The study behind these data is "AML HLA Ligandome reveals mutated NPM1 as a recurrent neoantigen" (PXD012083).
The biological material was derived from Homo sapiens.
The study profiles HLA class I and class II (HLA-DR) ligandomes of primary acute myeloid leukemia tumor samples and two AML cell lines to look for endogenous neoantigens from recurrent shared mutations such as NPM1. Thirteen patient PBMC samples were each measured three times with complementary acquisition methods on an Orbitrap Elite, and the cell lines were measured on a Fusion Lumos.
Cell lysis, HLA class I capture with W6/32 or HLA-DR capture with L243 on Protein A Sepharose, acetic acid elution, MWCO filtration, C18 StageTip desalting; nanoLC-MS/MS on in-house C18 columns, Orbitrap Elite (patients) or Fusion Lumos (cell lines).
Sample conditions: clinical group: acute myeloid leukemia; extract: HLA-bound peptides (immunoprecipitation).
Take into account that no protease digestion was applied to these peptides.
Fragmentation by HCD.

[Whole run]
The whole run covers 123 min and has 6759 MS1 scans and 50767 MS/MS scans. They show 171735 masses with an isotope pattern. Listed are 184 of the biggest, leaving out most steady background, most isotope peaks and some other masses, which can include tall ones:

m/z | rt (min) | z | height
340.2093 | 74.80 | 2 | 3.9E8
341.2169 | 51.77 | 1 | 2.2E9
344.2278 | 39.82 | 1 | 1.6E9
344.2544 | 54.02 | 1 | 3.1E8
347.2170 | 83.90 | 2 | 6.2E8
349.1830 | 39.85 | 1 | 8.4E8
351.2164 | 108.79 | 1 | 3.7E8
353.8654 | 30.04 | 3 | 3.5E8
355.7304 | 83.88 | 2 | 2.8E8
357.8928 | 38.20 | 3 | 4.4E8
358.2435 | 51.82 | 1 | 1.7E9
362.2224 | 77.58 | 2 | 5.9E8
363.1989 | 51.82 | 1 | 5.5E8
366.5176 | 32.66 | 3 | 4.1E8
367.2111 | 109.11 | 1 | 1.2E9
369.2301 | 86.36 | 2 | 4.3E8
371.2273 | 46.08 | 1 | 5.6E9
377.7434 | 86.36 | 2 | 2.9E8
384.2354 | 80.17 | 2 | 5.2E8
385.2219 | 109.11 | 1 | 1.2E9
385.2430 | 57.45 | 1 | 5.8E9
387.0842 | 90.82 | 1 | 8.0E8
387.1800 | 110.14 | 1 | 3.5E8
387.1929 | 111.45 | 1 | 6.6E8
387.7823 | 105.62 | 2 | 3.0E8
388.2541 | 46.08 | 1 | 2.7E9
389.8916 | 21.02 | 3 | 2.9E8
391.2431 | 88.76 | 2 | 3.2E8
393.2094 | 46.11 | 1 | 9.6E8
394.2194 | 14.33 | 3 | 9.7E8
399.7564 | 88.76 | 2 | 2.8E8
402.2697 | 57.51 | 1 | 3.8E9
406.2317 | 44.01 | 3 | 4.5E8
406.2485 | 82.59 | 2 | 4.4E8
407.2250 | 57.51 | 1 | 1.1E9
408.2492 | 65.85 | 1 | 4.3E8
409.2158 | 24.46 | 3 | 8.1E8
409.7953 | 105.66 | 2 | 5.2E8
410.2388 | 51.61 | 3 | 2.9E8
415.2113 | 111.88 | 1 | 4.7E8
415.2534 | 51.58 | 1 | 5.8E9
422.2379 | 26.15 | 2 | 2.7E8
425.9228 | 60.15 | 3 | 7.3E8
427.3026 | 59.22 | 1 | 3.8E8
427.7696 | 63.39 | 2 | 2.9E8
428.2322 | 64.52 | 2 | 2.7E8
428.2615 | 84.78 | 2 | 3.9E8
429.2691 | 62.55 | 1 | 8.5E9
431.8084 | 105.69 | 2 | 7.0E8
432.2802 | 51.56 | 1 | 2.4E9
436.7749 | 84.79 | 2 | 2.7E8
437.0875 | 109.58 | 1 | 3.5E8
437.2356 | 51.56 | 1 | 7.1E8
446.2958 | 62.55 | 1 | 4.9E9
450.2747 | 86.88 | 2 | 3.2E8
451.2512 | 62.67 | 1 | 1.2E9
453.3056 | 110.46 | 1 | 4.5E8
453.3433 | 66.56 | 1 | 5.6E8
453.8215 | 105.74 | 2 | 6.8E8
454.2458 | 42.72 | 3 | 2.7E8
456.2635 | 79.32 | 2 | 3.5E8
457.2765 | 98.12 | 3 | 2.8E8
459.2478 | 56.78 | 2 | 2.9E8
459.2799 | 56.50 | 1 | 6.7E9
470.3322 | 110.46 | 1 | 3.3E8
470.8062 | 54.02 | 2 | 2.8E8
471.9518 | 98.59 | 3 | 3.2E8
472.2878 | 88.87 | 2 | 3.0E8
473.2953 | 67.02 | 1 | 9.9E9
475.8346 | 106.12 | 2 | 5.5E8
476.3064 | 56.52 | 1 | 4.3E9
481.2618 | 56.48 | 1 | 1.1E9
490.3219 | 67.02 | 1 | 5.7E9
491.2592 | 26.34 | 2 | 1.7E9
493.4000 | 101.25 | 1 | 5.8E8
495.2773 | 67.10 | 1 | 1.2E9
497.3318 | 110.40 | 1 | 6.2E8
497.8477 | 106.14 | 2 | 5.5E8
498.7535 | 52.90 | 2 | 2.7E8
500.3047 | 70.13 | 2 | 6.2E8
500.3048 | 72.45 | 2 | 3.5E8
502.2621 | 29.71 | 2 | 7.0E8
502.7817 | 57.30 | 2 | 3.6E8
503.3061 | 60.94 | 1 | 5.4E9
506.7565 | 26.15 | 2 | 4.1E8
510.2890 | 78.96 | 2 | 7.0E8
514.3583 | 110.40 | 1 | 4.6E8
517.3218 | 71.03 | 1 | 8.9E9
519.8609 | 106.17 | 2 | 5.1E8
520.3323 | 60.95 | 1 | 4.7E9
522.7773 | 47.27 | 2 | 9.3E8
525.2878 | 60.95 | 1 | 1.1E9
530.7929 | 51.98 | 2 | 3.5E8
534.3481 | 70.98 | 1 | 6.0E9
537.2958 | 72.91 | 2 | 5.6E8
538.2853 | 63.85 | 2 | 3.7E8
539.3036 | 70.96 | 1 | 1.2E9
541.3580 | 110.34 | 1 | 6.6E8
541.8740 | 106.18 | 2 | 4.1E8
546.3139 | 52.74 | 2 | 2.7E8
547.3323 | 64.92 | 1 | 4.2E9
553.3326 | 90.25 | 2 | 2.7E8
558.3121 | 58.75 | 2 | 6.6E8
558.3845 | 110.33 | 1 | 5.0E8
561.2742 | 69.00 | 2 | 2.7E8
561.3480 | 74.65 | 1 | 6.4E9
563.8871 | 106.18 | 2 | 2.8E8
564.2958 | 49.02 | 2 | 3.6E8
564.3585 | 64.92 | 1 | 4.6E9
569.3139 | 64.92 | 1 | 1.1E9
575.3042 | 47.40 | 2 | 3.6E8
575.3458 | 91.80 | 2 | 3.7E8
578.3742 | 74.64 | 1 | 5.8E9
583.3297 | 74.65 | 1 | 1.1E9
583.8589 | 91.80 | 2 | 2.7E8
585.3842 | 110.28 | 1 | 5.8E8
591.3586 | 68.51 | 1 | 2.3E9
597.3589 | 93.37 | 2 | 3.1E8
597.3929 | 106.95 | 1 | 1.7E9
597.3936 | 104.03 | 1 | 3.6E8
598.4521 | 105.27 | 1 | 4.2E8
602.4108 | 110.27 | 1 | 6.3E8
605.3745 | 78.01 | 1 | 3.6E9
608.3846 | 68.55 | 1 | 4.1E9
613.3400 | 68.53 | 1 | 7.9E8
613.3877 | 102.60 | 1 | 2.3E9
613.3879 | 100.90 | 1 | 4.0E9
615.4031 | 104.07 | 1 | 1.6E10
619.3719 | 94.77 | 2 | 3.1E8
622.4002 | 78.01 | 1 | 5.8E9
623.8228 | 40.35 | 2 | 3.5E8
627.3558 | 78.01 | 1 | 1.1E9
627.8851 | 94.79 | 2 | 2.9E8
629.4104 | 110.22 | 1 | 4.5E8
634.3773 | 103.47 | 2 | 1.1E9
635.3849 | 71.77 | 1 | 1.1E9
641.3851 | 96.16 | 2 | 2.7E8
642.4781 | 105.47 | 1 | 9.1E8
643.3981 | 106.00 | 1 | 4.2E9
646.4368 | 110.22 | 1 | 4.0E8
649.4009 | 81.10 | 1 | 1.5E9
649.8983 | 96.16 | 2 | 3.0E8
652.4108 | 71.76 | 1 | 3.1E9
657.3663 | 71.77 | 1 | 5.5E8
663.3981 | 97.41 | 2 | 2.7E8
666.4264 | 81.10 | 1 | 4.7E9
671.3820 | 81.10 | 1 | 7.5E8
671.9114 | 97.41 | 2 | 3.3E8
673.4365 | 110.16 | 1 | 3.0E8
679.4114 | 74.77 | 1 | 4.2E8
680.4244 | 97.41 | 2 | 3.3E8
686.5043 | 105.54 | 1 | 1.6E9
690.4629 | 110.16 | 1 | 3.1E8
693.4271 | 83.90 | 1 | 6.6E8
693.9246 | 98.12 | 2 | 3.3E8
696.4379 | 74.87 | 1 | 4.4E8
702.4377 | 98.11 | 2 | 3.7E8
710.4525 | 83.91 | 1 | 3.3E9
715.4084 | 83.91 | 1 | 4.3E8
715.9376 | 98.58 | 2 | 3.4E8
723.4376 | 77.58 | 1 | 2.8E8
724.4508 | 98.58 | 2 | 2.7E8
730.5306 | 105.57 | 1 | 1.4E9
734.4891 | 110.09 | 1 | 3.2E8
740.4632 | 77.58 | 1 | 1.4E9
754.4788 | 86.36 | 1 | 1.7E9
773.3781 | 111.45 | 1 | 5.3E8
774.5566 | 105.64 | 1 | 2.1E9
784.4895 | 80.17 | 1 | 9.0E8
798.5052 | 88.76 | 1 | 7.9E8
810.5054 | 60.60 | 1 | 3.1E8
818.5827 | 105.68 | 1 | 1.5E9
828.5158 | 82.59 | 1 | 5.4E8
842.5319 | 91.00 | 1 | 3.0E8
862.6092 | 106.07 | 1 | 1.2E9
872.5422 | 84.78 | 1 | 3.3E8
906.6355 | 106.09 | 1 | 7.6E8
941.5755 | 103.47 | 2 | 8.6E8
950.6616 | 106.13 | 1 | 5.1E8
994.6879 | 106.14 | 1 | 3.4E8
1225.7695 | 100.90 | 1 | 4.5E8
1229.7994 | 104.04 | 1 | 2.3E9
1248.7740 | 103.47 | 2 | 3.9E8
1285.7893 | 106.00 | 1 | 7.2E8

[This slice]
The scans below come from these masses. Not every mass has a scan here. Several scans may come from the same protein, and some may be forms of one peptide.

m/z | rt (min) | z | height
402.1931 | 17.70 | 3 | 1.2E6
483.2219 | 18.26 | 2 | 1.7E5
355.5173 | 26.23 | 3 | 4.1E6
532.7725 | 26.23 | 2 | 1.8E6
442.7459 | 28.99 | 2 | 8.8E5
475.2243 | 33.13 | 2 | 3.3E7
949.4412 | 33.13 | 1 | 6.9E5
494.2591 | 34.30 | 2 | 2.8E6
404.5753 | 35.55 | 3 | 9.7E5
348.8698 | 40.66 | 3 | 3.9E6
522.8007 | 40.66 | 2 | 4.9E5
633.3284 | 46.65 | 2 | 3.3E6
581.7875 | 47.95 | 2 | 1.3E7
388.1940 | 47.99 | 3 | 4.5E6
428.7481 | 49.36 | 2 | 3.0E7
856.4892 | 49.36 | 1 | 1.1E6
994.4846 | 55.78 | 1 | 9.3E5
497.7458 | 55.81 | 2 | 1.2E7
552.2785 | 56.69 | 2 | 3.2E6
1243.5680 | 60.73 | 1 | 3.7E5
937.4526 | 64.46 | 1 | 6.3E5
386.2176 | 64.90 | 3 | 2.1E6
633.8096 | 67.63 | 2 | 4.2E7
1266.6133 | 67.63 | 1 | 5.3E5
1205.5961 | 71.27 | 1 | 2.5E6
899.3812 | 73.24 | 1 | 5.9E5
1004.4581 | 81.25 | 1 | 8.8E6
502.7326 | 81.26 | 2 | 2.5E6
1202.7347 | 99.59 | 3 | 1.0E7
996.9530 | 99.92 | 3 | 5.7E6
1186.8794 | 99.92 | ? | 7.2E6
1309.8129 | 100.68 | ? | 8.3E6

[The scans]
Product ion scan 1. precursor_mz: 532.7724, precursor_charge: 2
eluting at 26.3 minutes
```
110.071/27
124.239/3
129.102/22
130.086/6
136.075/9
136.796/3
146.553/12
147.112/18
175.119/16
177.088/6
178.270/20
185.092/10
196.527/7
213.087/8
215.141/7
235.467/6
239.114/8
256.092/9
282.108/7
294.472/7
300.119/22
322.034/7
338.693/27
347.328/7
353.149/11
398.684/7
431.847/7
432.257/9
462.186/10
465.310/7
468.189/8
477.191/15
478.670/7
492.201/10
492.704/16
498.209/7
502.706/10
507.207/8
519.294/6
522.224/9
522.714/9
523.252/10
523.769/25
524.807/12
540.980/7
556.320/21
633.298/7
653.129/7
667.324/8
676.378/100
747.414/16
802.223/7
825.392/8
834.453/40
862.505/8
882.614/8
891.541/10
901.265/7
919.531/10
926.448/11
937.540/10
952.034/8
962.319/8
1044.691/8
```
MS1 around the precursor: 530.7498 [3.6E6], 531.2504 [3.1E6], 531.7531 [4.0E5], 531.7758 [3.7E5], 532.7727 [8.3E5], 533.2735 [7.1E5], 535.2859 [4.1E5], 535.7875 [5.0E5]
Proposed sequence: ETSAPFKER
P(correct): 0.99
From: Bifunctional glutamate/proline--tRNA ligase (EPRS1, P07814)
Ions assigned: 175.119 -> y(1) | 213.087 -> b(2)-H2O | 300.119 -> b(3)-H2O | 338.693 -> y(5)++ | 432.257 -> y(3) | 523.769 -> p-H2O++ | 676.378 -> y(5) | 747.414 -> y(6) | 834.453 -> y(7)

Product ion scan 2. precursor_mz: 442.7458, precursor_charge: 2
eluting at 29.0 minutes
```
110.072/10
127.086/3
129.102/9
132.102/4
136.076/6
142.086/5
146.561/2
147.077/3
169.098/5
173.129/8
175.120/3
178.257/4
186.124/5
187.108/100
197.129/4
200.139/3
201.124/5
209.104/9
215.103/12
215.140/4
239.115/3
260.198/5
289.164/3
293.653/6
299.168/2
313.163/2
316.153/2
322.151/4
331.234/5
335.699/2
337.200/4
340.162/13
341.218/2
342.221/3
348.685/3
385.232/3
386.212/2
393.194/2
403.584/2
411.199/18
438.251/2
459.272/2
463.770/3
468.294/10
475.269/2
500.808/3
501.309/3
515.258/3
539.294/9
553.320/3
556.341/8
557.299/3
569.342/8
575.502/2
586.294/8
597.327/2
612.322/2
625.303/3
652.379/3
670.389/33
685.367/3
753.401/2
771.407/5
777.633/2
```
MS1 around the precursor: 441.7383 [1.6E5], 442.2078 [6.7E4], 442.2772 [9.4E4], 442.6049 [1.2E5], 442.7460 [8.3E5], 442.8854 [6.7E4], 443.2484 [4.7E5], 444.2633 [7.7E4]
Proposed sequence: DVTTHAKI
P(correct): 0.99
From: Pre-mRNA-processing-splicing factor 8 (PRPF8, Q6P2Q9)
Ions assigned: 110.072 -> H immonium | 132.102 -> y(1) | 173.129 -> int VT-CO | 187.108 -> a(2) | 200.139 -> int AK | 201.124 -> int VT | 209.104 -> int HA | 215.103 -> b(2) | 239.115 -> int TH | 260.198 -> y(2) | 316.153 -> b(3) | 322.151 -> int TTH-H2O | 331.234 -> y(3) | 335.699 -> y(6)++ | 337.200 -> int HAK | 340.162 -> int TTH | 385.232 -> y(7)++ | 411.199 -> int TTHA | 468.294 -> y(4) | 569.342 -> y(5) | 625.303 -> b(6) | 652.379 -> y(6)-H2O | 670.389 -> y(6)

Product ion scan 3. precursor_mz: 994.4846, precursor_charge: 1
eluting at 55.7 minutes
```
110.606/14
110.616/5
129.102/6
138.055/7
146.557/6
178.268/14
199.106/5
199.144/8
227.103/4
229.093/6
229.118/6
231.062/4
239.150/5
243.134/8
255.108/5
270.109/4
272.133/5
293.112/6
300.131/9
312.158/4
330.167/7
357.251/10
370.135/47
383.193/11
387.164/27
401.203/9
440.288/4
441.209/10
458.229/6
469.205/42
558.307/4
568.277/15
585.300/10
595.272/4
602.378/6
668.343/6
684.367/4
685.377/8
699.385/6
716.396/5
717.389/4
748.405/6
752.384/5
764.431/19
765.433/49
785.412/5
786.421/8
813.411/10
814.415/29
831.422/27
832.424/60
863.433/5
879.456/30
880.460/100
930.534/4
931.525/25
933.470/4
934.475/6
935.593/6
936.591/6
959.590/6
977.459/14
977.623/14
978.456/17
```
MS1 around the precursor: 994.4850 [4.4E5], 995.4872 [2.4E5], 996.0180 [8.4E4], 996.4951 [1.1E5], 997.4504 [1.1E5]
Proposed sequence: DDRVVVEY
P(correct): 0.99
From: Nuclear cap-binding protein subunit 3 (NCBP3, Q53F19)
Ions assigned: 231.062 -> b(2) | 293.112 -> y(2)-H2O | 387.164 -> b(3) | 469.205 -> b(4)-NH3 | 568.277 -> b(5)-NH3 | 585.300 -> b(5) | 684.367 -> b(6) | 764.431 -> y(6) | 785.412 -> a(7) | 813.411 -> b(7) | 879.456 -> y(7) | 977.459 -> p-NH3

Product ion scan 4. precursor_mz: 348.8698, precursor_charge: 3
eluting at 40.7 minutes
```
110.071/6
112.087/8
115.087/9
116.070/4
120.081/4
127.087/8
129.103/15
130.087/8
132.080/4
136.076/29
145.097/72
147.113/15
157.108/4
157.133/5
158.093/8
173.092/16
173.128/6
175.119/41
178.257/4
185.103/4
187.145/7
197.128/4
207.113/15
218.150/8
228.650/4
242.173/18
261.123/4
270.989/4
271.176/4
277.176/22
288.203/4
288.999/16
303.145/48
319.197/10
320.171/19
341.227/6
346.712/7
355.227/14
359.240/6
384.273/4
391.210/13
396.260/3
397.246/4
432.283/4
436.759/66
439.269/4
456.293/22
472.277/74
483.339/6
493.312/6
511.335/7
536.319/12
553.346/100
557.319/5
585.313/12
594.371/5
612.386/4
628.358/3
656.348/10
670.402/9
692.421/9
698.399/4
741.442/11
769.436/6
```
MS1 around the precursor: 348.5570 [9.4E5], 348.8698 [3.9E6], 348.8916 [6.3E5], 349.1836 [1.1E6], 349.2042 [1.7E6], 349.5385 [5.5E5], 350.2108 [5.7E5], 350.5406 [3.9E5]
Proposed sequence: TAYRPPALR
P(correct): 0.99
From: Eukaryotic translation initiation factor 2A (EIF2A, Q9BY44)
Ions assigned: 112.087 -> R-NH3 immonium | 136.076 -> Y immonium | 145.097 -> a(2) | 157.108 -> y(1)-H2O | 158.093 -> y(1)-NH3 | 173.092 -> b(2) | 175.119 -> y(1) | 228.650 -> y(4)++ | 271.176 -> y(2)-NH3 | 277.176 -> y(5)++ | 288.203 -> y(2) | 320.171 -> int YR | 341.227 -> y(3)-H2O | 346.712 -> y(6)-NH3++ | 355.227 -> y(6)++ | 359.240 -> y(3) | 391.210 -> int AYR | 436.759 -> y(7)++ | 439.269 -> y(4)-NH3 | 456.293 -> y(4) | 472.277 -> y(8)++ | 536.319 -> y(5)-NH3 | 553.346 -> y(5) | 692.421 -> y(6)-NH3

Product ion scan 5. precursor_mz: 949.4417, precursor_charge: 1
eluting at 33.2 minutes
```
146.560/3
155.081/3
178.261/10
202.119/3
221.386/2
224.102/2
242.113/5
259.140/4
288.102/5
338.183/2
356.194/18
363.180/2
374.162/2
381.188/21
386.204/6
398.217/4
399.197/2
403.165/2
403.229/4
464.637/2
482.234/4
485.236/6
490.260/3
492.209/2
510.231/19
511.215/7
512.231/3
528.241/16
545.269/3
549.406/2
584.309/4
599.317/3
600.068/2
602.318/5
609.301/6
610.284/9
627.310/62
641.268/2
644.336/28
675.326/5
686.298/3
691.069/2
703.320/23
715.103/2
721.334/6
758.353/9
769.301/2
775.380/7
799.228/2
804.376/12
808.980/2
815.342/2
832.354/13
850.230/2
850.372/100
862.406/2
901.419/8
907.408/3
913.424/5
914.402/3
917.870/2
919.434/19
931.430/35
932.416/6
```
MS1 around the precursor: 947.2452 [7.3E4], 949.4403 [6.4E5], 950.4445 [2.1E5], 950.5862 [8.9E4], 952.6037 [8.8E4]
Proposed sequence: SSMPGSREV
P(correct): 0.99
From: Receptor-type tyrosine-protein kinase FLT3 (FLT3, P36888)
Ions assigned: 224.102 -> int PGS-H2O | 242.113 -> int PGS | 398.217 -> int PGSR | 403.165 -> b(4) | 403.229 -> y(3) | 490.260 -> y(4) | 627.310 -> y(6)-NH3 | 644.336 -> y(6) | 675.326 -> a(7) | 686.298 -> b(7)-NH3 | 703.320 -> b(7) | 758.353 -> y(7)-NH3 | 775.380 -> y(7) | 815.342 -> b(8)-NH3 | 832.354 -> b(8) | 862.406 -> y(8) | 931.430 -> p-H2O | 932.416 -> p-NH3

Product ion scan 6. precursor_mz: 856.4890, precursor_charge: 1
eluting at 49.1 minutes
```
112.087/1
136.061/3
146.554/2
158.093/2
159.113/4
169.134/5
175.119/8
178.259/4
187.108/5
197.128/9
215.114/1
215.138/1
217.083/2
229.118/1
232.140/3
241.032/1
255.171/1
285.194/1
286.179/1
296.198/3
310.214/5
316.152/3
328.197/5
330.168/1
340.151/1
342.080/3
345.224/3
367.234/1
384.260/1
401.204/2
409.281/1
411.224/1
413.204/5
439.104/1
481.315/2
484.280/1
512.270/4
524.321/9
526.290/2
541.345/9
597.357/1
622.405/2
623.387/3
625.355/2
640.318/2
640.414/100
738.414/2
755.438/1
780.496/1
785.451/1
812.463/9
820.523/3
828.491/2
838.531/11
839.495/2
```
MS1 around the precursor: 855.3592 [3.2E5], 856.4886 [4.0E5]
Proposed sequence: TDVPVIGR
P(correct): 0.99
From: Solute carrier family 35 member E2B (SLC35E2B, P0CK96)
Ions assigned: 112.087 -> R-NH3 immonium | 169.134 -> int VP-CO | 175.119 -> y(1) | 197.128 -> int VP | 217.083 -> b(2) | 232.140 -> y(2) | 296.198 -> int VPV | 310.214 -> int PVI | 316.152 -> b(3) | 345.224 -> y(3) | 367.234 -> int PVIG | 409.281 -> int VPVI | 411.224 -> int DVPV | 413.204 -> b(4) | 512.270 -> b(5) | 524.321 -> y(5)-NH3 | 541.345 -> y(5) | 597.357 -> a(6) | 623.387 -> y(6)-NH3 | 625.355 -> b(6) | 640.414 -> y(6) | 738.414 -> y(7)-NH3 | 755.438 -> y(7)

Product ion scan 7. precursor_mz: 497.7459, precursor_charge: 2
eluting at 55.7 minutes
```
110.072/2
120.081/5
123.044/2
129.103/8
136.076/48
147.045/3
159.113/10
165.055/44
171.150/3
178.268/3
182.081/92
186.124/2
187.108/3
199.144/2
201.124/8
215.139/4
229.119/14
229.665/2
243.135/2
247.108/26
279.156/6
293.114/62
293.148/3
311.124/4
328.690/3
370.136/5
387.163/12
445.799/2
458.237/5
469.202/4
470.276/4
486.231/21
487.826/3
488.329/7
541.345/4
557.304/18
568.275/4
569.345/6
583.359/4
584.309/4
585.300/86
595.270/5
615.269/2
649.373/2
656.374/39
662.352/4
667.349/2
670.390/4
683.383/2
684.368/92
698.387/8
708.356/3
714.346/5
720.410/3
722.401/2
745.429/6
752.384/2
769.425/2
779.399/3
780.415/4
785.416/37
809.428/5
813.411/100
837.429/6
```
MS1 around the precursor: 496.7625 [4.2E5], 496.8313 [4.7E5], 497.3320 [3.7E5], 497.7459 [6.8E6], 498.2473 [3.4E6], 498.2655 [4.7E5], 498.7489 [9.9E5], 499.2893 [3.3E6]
The same neutral mass as scan 3, in a different charge state and at about the same time. Shared peaks include scan 3's b(3), b(5), b(6) and b(7).
Proposed sequence: DDRVVVEY
P(correct): 0.98
From: Nuclear cap-binding protein subunit 3 (NCBP3, Q53F19)
Ions assigned: 136.076 -> Y immonium | 171.150 -> int VV-CO | 182.081 -> y(1) | 199.144 -> int VV | 201.124 -> int VE-CO | 229.119 -> int VE | 293.114 -> y(2)-H2O | 311.124 -> y(2) | 370.136 -> b(3)-NH3 | 387.163 -> b(3) | 458.237 -> a(4) | 469.202 -> b(4)-NH3 | 470.276 -> int DRVV | 486.231 -> b(4) | 557.304 -> a(5) | 568.275 -> b(5)-NH3 | 585.300 -> b(5) | 656.374 -> a(6) | 684.368 -> b(6) | 785.416 -> a(7) | 813.411 -> b(7)

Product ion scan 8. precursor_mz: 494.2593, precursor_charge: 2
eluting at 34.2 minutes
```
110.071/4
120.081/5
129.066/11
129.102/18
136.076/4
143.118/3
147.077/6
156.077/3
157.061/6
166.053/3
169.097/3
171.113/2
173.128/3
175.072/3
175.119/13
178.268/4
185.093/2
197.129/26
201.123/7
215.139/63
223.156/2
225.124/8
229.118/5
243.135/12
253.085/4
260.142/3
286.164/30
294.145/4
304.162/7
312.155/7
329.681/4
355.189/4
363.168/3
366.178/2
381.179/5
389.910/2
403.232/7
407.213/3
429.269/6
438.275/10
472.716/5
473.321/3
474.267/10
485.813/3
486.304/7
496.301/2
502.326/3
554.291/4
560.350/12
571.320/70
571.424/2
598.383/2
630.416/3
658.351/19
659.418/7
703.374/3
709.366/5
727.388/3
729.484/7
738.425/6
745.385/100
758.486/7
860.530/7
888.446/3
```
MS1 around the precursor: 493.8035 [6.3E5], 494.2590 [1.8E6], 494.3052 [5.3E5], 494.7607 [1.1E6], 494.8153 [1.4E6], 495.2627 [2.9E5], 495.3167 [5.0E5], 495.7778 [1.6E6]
Proposed sequence: EISSPAVER
P(correct): 0.99
From: Zinc phosphodiesterase ELAC protein 2 (ELAC2, Q9BQ52)
Ions assigned: 143.118 -> int AV-CO | 147.077 -> int SS-CO | 157.061 -> int SS-H2O | 169.097 -> int PA | 171.113 -> int AV | 173.128 -> int IS-CO | 175.072 -> int SS | 175.119 -> y(1) | 185.093 -> int SP | 201.123 -> int IS | 215.139 -> a(2) | 225.124 -> b(2)-H2O | 243.135 -> b(2) | 286.164 -> y(5)++ | 304.162 -> y(2) | 312.155 -> b(3)-H2O | 329.681 -> y(6)++ | 403.232 -> y(3) | 474.267 -> y(4) | 554.291 -> y(5)-NH3 | 571.320 -> y(5) | 658.351 -> y(6) | 745.385 -> y(7)
Likely also present: EVVVSGKLR/2 at m/z 493.80, with 229.118 -> b(2) | 473.321 -> y(4) | 560.350 -> y(5) | 659.418 -> y(6) | 758.486 -> y(7)

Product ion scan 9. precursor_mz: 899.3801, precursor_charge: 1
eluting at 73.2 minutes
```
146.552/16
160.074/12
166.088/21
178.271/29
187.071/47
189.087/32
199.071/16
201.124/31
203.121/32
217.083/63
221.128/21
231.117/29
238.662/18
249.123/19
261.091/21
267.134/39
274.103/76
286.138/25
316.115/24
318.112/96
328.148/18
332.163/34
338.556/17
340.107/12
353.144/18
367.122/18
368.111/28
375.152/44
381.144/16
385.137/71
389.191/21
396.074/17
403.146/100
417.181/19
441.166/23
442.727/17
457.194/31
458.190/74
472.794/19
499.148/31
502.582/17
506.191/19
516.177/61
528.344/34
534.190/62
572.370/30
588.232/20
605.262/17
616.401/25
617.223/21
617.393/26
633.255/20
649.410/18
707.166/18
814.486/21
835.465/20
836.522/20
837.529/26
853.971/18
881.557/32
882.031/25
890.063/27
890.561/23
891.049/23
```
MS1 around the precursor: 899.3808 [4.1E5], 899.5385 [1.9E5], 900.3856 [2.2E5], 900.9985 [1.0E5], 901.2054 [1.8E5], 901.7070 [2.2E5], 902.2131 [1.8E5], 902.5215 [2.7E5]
Proposed sequence: SEGEMVTF
P(correct): 0.99
From: Bifunctional glutamate/proline--tRNA ligase (EPRS1, P07814)
Ions assigned: 166.088 -> y(1) | 189.087 -> a(2) | 217.083 -> b(2) | 249.123 -> y(2)-H2O | 267.134 -> y(2) | 274.103 -> b(3) | 316.115 -> int EGE | 318.112 -> int GEM | 332.163 -> int MVT | 375.152 -> a(4) | 385.137 -> b(4)-H2O | 403.146 -> b(4) | 417.181 -> int GEMV | 506.191 -> a(5) | 516.177 -> b(5)-H2O | 534.190 -> b(5) | 605.262 -> a(6) | 633.255 -> b(6)

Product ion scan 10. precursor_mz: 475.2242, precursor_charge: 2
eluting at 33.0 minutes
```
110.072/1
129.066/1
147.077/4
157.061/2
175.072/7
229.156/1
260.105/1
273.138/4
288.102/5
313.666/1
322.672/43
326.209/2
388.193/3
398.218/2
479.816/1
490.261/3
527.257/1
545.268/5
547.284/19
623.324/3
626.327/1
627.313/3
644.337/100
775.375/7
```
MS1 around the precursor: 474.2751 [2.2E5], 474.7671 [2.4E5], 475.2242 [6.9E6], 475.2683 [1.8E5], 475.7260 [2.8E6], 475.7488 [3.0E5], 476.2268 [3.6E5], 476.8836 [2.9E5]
The same neutral mass as scan 5, in a different charge state and at about the same time. Recurring here: scan 5's y(4), y(6) and y(7).
Proposed sequence: SSMPGSREV
P(correct): 0.99
From: Receptor-type tyrosine-protein kinase FLT3 (FLT3, P36888)
Ions assigned: 147.077 -> a(2) | 157.061 -> b(2)-H2O | 175.072 -> b(2) | 288.102 -> b(3)-H2O | 313.666 -> y(6)-H2O++ | 322.672 -> y(6)++ | 388.193 -> y(7)++ | 398.218 -> int PGSR | 490.261 -> y(4) | 527.257 -> int PGSRE | 547.284 -> y(5) | 626.327 -> y(6)-H2O | 627.313 -> y(6)-NH3 | 644.337 -> y(6) | 775.375 -> y(7)

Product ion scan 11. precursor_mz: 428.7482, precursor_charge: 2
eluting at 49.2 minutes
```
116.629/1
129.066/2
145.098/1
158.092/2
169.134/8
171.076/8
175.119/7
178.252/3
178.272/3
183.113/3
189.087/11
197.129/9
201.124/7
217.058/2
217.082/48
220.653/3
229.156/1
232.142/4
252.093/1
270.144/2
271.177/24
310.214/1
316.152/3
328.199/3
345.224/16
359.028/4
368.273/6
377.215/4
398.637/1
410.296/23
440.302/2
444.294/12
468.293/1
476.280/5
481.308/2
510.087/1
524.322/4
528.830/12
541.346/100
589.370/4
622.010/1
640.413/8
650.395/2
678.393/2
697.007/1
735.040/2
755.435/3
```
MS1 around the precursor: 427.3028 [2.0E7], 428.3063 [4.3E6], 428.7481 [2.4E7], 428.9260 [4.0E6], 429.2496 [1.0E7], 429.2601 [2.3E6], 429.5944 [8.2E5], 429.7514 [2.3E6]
The same neutral mass as scan 6, at another charge and at about the same time. Recurring here: that scan's b(2), b(3), y(1), y(2), y(3), y(5), y(6) and y(7).
Proposed sequence: TDVPVIGR
P(correct): 0.99
From: Solute carrier family 35 member E2B (SLC35E2B, P0CK96)
Ions assigned: 158.092 -> y(1)-NH3 | 169.134 -> int VP-CO | 175.119 -> y(1) | 189.087 -> a(2) | 197.129 -> int VP | 217.082 -> b(2) | 232.142 -> y(2) | 271.177 -> y(5)++ | 310.214 -> int PVI | 316.152 -> b(3) | 328.199 -> y(3)-NH3 | 345.224 -> y(3) | 444.294 -> y(4) | 524.322 -> y(5)-NH3 | 541.346 -> y(5) | 640.413 -> y(6) | 755.435 -> y(7)

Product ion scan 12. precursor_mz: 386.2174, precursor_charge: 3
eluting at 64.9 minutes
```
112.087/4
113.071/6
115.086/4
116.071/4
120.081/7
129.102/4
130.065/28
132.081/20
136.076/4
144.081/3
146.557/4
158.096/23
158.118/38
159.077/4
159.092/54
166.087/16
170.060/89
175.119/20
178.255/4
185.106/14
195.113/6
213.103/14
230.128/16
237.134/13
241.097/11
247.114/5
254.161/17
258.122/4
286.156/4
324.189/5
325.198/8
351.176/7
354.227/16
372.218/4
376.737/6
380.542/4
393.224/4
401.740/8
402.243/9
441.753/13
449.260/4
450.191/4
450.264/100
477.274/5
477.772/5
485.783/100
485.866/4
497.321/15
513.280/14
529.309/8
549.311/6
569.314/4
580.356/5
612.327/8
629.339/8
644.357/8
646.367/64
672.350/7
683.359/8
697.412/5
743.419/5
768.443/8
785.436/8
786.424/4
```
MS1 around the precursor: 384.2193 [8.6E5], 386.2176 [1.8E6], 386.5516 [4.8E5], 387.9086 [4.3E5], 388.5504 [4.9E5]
Proposed sequence: WAPRPFNLR
P(correct): 0.99
From: Pre-mRNA-processing-splicing factor 8 (PRPF8, Q6P2Q9)
Ions assigned: 112.087 -> R-NH3 immonium | 120.081 -> F immonium | 159.092 -> W immonium | 175.119 -> y(1) | 230.128 -> a(2) | 254.161 -> int PR | 258.122 -> b(2) | 324.189 -> y(8)+++ | 325.198 -> int APR | 380.542 -> p-NH3+++ | 393.224 -> y(6)-NH3++ | 401.740 -> y(6)++ | 402.243 -> y(3) | 441.753 -> y(7)-NH3++ | 450.264 -> y(7)++ | 477.274 -> y(8)-NH3++ | 477.772 -> y(8)-NH3++ M+1 | 485.783 -> y(8)++ | 549.311 -> y(4) | 612.327 -> int PRPFN | 629.339 -> y(5)-NH3 | 646.367 -> y(5) | 785.436 -> y(6)-NH3

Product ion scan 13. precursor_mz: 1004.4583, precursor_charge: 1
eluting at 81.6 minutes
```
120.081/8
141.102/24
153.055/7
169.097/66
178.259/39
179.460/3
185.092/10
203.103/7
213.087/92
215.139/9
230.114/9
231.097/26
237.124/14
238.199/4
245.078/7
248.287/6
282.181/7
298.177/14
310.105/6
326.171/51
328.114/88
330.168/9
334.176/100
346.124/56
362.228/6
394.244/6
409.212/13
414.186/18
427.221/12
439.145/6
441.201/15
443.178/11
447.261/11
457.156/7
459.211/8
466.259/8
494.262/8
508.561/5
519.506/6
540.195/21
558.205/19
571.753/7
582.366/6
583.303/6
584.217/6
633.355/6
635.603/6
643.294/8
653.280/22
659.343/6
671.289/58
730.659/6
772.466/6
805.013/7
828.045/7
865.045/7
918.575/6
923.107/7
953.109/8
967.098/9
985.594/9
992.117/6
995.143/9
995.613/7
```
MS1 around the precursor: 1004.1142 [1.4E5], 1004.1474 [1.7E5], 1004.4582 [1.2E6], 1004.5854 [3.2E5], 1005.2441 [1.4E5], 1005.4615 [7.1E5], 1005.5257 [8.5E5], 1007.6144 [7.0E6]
Proposed sequence: TEDPDLPAF
P(correct): 0.99
From: Pre-mRNA-processing-splicing factor 8 (PRPF8, Q6P2Q9)
Ions assigned: 120.081 -> F immonium | 203.103 -> a(2) | 231.097 -> b(2) | 237.124 -> y(2) | 282.181 -> int LPA | 326.171 -> int PDL | 328.114 -> int DPD | 334.176 -> y(3) | 346.124 -> b(3) | 441.201 -> int DPDL | 443.178 -> b(4) | 447.261 -> y(4) | 457.156 -> int EDPD | 494.262 -> int PDLPA | 540.195 -> b(5)-H2O | 558.205 -> b(5) | 643.294 -> a(6) | 653.280 -> b(6)-H2O | 659.343 -> y(6) | 671.289 -> b(6)

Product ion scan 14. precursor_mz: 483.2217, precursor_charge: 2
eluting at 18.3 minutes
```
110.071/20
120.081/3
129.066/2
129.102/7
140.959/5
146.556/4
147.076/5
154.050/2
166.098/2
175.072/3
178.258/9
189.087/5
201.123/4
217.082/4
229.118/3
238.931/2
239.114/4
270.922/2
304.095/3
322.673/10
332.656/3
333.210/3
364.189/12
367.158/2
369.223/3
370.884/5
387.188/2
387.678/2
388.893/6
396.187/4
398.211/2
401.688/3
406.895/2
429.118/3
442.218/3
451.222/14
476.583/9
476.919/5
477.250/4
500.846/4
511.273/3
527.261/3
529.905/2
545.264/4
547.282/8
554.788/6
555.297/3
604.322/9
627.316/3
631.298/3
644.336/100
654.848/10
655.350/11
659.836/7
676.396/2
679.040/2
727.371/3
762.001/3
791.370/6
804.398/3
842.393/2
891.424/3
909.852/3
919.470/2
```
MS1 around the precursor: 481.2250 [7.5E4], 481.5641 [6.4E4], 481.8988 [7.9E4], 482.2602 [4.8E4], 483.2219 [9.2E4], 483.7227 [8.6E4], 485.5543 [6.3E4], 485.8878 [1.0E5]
Against scan 10, the neutral mass is about 16.00 Da heavier. The peaks in common include scan 10's b(2), y(5), y(6) and y(6)++. Shifted by that mass, divided by the ion's charge: scan 10's y(7) to 791.370, y(7)++ to 396.187.
Proposed sequence: SSM(ox)PGSREV
P(correct): 0.90
From: Receptor-type tyrosine-protein kinase FLT3 (FLT3, P36888)
Ions assigned: 147.076 -> a(2) | 175.072 -> b(2) | 229.118 -> y(2)-H2O | 304.095 -> b(3)-H2O | 322.673 -> y(6)++ | 364.189 -> y(7)-CH4SO++ | 387.188 -> y(7)-H2O++ | 387.678 -> y(7)-NH3++ | 396.187 -> y(7)++ | 398.211 -> int PGSR | 451.222 -> p-CH4SO++ | 547.282 -> y(5) | 627.316 -> y(6)-NH3 | 644.336 -> y(6) | 727.371 -> y(7)-CH4SO | 791.370 -> y(7)

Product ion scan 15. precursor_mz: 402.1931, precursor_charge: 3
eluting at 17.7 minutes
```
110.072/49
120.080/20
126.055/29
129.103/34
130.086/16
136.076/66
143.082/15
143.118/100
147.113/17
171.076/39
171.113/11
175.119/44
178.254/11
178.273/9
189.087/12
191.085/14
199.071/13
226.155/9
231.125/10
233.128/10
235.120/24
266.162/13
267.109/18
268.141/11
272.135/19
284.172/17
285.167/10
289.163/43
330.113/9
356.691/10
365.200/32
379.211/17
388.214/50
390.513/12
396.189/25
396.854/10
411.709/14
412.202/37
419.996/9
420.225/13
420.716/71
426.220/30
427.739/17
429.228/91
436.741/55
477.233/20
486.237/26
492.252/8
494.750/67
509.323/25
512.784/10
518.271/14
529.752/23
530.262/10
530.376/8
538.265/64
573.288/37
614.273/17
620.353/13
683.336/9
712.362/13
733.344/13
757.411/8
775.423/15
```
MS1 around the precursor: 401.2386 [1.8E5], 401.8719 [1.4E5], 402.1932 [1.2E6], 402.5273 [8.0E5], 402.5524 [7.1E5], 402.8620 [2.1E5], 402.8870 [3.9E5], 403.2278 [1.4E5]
Proposed sequence: ESMQRFHNR
P(correct): 0.99
From: Pre-mRNA-processing-splicing factor 8 (PRPF8, Q6P2Q9)
Ions assigned: 110.072 -> H immonium | 120.080 -> F immonium | 175.119 -> y(1) | 189.087 -> a(2) | 199.071 -> b(2)-H2O | 272.135 -> y(2)-NH3 | 285.167 -> int QR | 289.163 -> y(2) | 330.113 -> b(3)-H2O | 356.691 -> y(5)-NH3++ | 365.200 -> y(5)++ | 396.189 -> p-H2O+++ | 420.716 -> y(6)-NH3++ | 426.220 -> y(3) | 429.228 -> y(6)++ | 486.237 -> y(7)-NH3++ | 494.750 -> y(7)++ | 529.752 -> y(8)-NH3++ | 538.265 -> y(8)++ | 573.288 -> y(4) | 614.273 -> b(5)-H2O | 712.362 -> y(5)-NH3

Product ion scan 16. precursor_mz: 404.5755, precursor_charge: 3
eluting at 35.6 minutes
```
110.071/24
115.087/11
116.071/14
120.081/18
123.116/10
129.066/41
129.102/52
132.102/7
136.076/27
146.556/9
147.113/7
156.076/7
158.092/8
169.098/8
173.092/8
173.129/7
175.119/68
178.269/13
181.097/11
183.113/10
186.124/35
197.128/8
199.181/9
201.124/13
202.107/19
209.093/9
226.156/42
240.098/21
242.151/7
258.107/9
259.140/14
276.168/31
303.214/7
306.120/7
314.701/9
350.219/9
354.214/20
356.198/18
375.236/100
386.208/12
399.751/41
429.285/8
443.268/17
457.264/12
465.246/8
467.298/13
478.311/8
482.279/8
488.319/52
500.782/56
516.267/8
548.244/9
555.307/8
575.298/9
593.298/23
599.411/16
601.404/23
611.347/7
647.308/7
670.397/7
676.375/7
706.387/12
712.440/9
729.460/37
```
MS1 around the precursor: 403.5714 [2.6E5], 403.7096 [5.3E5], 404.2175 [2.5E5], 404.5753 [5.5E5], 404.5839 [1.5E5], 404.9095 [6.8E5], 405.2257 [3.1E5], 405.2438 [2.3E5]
Proposed sequence: EQPKQIIVTR
P(correct): 0.99
From: Pre-mRNA-processing-splicing factor 8 (PRPF8, Q6P2Q9)
Ions assigned: 158.092 -> y(1)-NH3 | 175.119 -> y(1) | 240.098 -> b(2)-H2O | 258.107 -> b(2) | 259.140 -> y(2)-NH3 | 276.168 -> y(2) | 354.214 -> int QPK | 375.236 -> y(3) | 429.285 -> y(7)++ | 465.246 -> b(4)-H2O | 467.298 -> int PKQI | 488.319 -> y(4) | 593.298 -> b(5)-H2O | 601.404 -> y(5) | 706.387 -> b(6)-H2O | 712.440 -> y(6)-NH3 | 729.460 -> y(6)

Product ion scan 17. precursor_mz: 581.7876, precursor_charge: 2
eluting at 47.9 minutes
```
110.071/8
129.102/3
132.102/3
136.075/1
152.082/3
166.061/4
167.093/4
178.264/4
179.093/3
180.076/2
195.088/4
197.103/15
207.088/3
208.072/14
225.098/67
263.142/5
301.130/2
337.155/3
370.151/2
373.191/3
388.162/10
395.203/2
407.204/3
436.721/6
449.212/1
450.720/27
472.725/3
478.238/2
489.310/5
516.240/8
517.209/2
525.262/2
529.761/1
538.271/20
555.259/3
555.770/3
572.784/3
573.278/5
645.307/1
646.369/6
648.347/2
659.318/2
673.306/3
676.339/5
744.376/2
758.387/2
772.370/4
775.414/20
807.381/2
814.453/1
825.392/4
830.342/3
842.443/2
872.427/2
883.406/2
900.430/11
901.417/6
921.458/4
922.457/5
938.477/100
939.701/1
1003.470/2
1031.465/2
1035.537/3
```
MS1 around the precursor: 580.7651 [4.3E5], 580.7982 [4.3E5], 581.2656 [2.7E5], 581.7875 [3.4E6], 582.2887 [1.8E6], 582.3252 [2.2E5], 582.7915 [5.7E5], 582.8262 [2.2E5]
Proposed sequence: SHYERVQML
P(correct): 0.99
From: Pre-mRNA-processing-splicing factor 8 (PRPF8, Q6P2Q9)
Ions assigned: 110.071 -> H immonium | 132.102 -> y(1) | 136.075 -> Y immonium | 197.103 -> a(2) | 207.088 -> b(2)-H2O | 225.098 -> b(2) | 263.142 -> y(2) | 301.130 -> int HY | 337.155 -> b(5)++ | 370.151 -> b(3)-H2O | 373.191 -> y(3)-H2O | 388.162 -> b(3) | 449.212 -> int YER | 450.720 -> b(7)++ | 516.240 -> b(8)++ | 517.209 -> b(4) | 529.761 -> y(8)-NH3++ | 538.271 -> y(8)++ | 572.784 -> p-H2O++ | 573.278 -> p-NH3++ | 645.307 -> a(5) | 646.369 -> y(5) | 673.306 -> b(5) | 744.376 -> a(6) | 758.387 -> y(6)-NH3 | 772.370 -> b(6) | 775.414 -> y(6) | 883.406 -> b(7)-NH3 | 900.430 -> b(7) | 921.458 -> y(7)-NH3 | 938.477 -> y(7) | 1031.465 -> b(8)

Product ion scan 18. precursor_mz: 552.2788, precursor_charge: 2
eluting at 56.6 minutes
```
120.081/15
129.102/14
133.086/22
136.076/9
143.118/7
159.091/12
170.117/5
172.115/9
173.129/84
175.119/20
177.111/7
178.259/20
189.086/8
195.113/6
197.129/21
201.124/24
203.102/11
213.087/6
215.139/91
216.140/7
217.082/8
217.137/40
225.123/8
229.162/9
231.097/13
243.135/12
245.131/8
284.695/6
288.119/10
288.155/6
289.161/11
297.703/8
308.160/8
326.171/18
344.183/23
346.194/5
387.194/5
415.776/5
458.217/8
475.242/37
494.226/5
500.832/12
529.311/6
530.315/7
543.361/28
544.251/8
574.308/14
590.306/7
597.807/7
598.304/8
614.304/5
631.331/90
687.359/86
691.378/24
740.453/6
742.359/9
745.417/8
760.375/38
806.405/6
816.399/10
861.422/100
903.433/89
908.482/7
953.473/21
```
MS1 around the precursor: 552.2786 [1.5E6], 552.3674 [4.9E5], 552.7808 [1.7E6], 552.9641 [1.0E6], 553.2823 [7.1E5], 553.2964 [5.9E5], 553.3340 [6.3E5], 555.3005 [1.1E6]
Proposed sequence: EITEGVWNR
P(correct): 0.99
From: Receptor-type tyrosine-protein kinase FLT3 (FLT3, P36888)
Ions assigned: 159.091 -> W immonium | 175.119 -> y(1) | 215.139 -> a(2) | 216.140 -> a(2) M+1 | 225.123 -> b(2)-H2O | 243.135 -> b(2) | 288.119 -> int TEG | 289.161 -> y(2) | 326.171 -> b(3)-H2O | 344.183 -> b(3) | 458.217 -> y(3)-NH3 | 475.242 -> y(3) | 574.308 -> y(4) | 614.304 -> y(5)-NH3 | 631.331 -> y(5) | 742.359 -> y(6)-H2O | 760.375 -> y(6) | 861.422 -> y(7)

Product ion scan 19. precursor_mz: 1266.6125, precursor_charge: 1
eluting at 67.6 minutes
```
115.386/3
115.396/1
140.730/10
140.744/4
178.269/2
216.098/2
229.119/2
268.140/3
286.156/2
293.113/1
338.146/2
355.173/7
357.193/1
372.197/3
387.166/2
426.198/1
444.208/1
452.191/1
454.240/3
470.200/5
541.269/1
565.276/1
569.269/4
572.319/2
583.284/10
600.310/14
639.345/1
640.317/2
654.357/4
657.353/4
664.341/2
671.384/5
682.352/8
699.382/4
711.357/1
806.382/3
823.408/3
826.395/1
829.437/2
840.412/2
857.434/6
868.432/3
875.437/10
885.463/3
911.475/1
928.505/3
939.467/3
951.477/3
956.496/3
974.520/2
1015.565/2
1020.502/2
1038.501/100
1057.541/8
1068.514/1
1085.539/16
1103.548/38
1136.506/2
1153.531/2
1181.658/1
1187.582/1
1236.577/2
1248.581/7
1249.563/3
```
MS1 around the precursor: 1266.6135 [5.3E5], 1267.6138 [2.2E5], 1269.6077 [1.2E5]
Proposed sequence: IDSQRVWAEY
P(correct): 0.99
From: Pre-mRNA-processing-splicing factor 8 (PRPF8, Q6P2Q9)
Ions assigned: 216.098 -> int SQ | 229.119 -> b(2) | 286.156 -> int VW | 293.113 -> y(2)-H2O | 357.193 -> int VWA | 372.197 -> int SQR | 387.166 -> int WAE | 444.208 -> b(4) | 572.319 -> a(5) | 583.284 -> b(5)-NH3 | 600.310 -> b(5) | 671.384 -> a(6) | 682.352 -> b(6)-NH3 | 699.382 -> b(6) | 806.382 -> y(6)-NH3 | 823.408 -> y(6) | 868.432 -> b(7)-NH3 | 885.463 -> b(7) | 928.505 -> a(8) | 939.467 -> b(8)-NH3 | 951.477 -> y(7) | 956.496 -> b(8) | 1020.502 -> y(8)-H2O | 1038.501 -> y(8) | 1057.541 -> a(9) | 1068.514 -> b(9)-NH3 | 1085.539 -> b(9) | 1136.506 -> y(9)-NH3 | 1153.531 -> y(9)

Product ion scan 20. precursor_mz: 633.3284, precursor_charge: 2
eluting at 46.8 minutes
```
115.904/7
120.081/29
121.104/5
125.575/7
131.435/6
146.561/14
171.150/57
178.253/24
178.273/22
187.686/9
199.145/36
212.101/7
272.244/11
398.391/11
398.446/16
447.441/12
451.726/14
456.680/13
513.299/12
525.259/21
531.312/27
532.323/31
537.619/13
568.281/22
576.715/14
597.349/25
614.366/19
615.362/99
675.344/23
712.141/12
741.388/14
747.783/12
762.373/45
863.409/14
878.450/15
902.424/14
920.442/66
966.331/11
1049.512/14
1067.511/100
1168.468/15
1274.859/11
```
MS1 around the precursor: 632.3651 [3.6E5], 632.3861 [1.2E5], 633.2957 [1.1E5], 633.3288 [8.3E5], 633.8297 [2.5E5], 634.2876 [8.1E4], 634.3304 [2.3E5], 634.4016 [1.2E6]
Proposed sequence: VVFGTSGSEVQR
P(correct): 0.90
From: NHL repeat-containing protein 2 (NHLRC2, Q8NBF2)
Ions assigned: 120.081 -> F immonium | 171.150 -> a(2) | 199.145 -> b(2) | 451.726 -> y(9)-H2O++ | 525.259 -> y(10)-H2O++ | 675.344 -> y(6) | 762.373 -> y(7) | 863.409 -> y(8) | 902.424 -> y(9)-H2O | 920.442 -> y(9) | 1049.512 -> y(10)-H2O | 1067.511 -> y(10)

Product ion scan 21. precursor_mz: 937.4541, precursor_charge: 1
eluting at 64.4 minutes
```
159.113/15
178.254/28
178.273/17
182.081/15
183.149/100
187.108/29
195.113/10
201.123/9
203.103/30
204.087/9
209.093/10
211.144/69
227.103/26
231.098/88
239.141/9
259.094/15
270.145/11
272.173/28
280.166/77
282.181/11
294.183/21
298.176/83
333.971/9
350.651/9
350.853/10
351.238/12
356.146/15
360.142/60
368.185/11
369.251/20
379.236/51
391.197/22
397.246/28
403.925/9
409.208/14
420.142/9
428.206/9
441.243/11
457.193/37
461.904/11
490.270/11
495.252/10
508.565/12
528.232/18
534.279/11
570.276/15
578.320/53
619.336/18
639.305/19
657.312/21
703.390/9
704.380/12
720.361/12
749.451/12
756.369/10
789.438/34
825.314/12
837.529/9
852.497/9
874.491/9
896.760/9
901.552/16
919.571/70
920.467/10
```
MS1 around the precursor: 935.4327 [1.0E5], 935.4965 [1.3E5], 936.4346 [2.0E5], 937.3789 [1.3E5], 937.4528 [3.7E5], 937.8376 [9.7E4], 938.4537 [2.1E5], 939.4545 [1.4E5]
Proposed sequence: TEEPISVY
P(correct): 0.99
From: NHL repeat-containing protein 2 (NHLRC2, Q8NBF2)
Ions assigned: 182.081 -> y(1) | 203.103 -> a(2) | 231.098 -> b(2) | 280.166 -> int PIS-H2O | 298.176 -> int PIS | 356.146 -> int EEP | 360.142 -> b(3) | 368.185 -> y(3) | 397.246 -> int PISV | 457.193 -> b(4) | 570.276 -> b(5) | 578.320 -> y(5) | 639.305 -> b(6)-H2O | 657.312 -> b(6) | 756.369 -> b(7)

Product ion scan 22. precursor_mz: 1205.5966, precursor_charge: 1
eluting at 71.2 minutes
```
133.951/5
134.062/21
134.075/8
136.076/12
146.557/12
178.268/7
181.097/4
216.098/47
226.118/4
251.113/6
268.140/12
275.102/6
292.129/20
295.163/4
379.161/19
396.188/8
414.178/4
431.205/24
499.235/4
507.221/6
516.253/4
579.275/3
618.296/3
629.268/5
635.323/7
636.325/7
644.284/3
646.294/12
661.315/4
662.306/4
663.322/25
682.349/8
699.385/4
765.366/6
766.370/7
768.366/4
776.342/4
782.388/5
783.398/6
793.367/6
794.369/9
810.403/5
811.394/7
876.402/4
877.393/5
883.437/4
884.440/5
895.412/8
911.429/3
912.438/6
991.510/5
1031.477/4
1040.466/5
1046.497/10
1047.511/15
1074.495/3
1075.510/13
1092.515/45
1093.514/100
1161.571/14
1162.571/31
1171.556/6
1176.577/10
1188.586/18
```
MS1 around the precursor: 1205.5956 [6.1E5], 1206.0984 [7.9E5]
Proposed sequence: SQYQRFTYL
P(correct): 0.99
From: Nuclear factor of activated T-cells, cytoplasmic 1 (NFATC1, O95644)
Ions assigned: 136.076 -> Y immonium | 216.098 -> b(2) | 295.163 -> y(2) | 379.161 -> b(3) | 507.221 -> b(4) | 635.323 -> a(5) | 646.294 -> b(5)-NH3 | 663.322 -> b(5) | 682.349 -> y(5)-NH3 | 699.385 -> y(5) | 793.367 -> b(6)-NH3 | 810.403 -> b(6) | 883.437 -> a(7) | 911.429 -> b(7) | 1074.495 -> b(8) | 1188.586 -> p-NH3

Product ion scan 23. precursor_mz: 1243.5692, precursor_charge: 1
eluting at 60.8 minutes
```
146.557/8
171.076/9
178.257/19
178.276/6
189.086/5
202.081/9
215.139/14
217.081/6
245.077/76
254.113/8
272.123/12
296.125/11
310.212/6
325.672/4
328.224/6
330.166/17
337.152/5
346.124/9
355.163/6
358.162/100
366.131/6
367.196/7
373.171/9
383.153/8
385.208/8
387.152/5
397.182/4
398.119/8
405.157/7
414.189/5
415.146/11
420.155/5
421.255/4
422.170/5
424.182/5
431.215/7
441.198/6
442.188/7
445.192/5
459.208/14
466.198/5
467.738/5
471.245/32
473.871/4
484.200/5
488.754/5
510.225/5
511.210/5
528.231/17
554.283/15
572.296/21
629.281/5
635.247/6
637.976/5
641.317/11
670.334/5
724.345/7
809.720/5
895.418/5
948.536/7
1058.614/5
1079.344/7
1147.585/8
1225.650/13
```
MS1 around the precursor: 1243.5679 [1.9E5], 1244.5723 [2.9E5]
Proposed sequence: DEIITSTTSNY
P(correct): 0.99
From: Pre-mRNA-processing-splicing factor 8 (PRPF8, Q6P2Q9)
Ions assigned: 171.076 -> int TS-H2O | 189.086 -> int TS | 202.081 -> int SN | 215.139 -> int IT | 217.081 -> a(2) | 245.077 -> b(2) | 296.125 -> y(2) | 310.212 -> int IIT-H2O | 328.224 -> int IIT | 330.166 -> a(3) | 358.162 -> b(3) | 383.153 -> y(3) | 471.245 -> b(4) | 484.200 -> y(4) | 554.283 -> b(5)-H2O | 572.296 -> b(5) | 641.317 -> b(6)-H2O

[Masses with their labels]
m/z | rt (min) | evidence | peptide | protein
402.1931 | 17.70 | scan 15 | ESMQRFHNR | PRPF8
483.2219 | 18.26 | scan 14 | SSM(ox)PGSREV | FLT3
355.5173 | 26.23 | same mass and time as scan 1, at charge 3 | ETSAPFKER | EPRS1
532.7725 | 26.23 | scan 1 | ETSAPFKER | EPRS1
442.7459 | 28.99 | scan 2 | DVTTHAKI | PRPF8
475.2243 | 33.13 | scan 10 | SSMPGSREV | FLT3
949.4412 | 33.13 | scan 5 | SSMPGSREV | FLT3
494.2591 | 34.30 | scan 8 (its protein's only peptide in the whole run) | EISSPAVER | ELAC2 (rests on one peptide)
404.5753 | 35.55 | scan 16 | EQPKQIIVTR | PRPF8
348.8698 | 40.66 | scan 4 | TAYRPPALR | EIF2A
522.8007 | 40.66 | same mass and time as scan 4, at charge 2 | TAYRPPALR | EIF2A
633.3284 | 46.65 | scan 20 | VVFGTSGSEVQR | NHLRC2
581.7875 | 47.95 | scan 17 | SHYERVQML | PRPF8
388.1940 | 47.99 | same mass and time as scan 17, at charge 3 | SHYERVQML | PRPF8
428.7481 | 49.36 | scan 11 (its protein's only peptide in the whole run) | TDVPVIGR | SLC35E2B (rests on one peptide)
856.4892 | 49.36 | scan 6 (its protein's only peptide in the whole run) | TDVPVIGR | SLC35E2B (rests on one peptide)
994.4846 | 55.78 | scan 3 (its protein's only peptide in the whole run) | DDRVVVEY | NCBP3 (rests on one peptide)
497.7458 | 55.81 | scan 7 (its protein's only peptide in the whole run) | DDRVVVEY | NCBP3 (rests on one peptide)
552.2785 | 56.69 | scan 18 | EITEGVWNR | FLT3
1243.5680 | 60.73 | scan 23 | DEIITSTTSNY | PRPF8
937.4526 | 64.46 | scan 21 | TEEPISVY | NHLRC2
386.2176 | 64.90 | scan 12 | WAPRPFNLR | PRPF8
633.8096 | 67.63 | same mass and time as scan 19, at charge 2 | IDSQRVWAEY | PRPF8
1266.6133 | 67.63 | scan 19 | IDSQRVWAEY | PRPF8
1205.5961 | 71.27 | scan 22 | SQYQRFTYL | NFATC1
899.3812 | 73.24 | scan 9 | SEGEMVTF | EPRS1
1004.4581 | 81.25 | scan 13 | TEDPDLPAF | PRPF8
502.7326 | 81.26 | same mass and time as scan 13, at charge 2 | TEDPDLPAF | PRPF8
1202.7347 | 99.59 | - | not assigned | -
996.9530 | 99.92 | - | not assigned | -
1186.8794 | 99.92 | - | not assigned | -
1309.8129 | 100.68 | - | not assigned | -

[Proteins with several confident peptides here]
- Scans 1 and 9: 2 peptides of Bifunctional glutamate/proline--tRNA ligase (EPRS1, P07814). These scans cover residues 561-568 and 727-735 of its 1512 residues.
- Scans 2, 12, 13, 15, 16, 17, 19 and 23: 8 peptides of Pre-mRNA-processing-splicing factor 8 (PRPF8, Q6P2Q9). These scans cover residues 342-350, 406-414, 1235-1243, 1380-1389, 1856-1865, 2052-2062, 2192-2199 and 2254-2262 of its 2335 residues.
- Scans 5, 10, 14 and 18: 2 peptides of Receptor-type tyrosine-protein kinase FLT3 (FLT3, P36888). These scans cover residues 477-485 and 735-743 of its 993 residues.
- Scans 20 and 21: 2 peptides of NHL repeat-containing protein 2 (NHLRC2, Q8NBF2). These scans cover residues 66-73 and 341-352 of its 726 residues.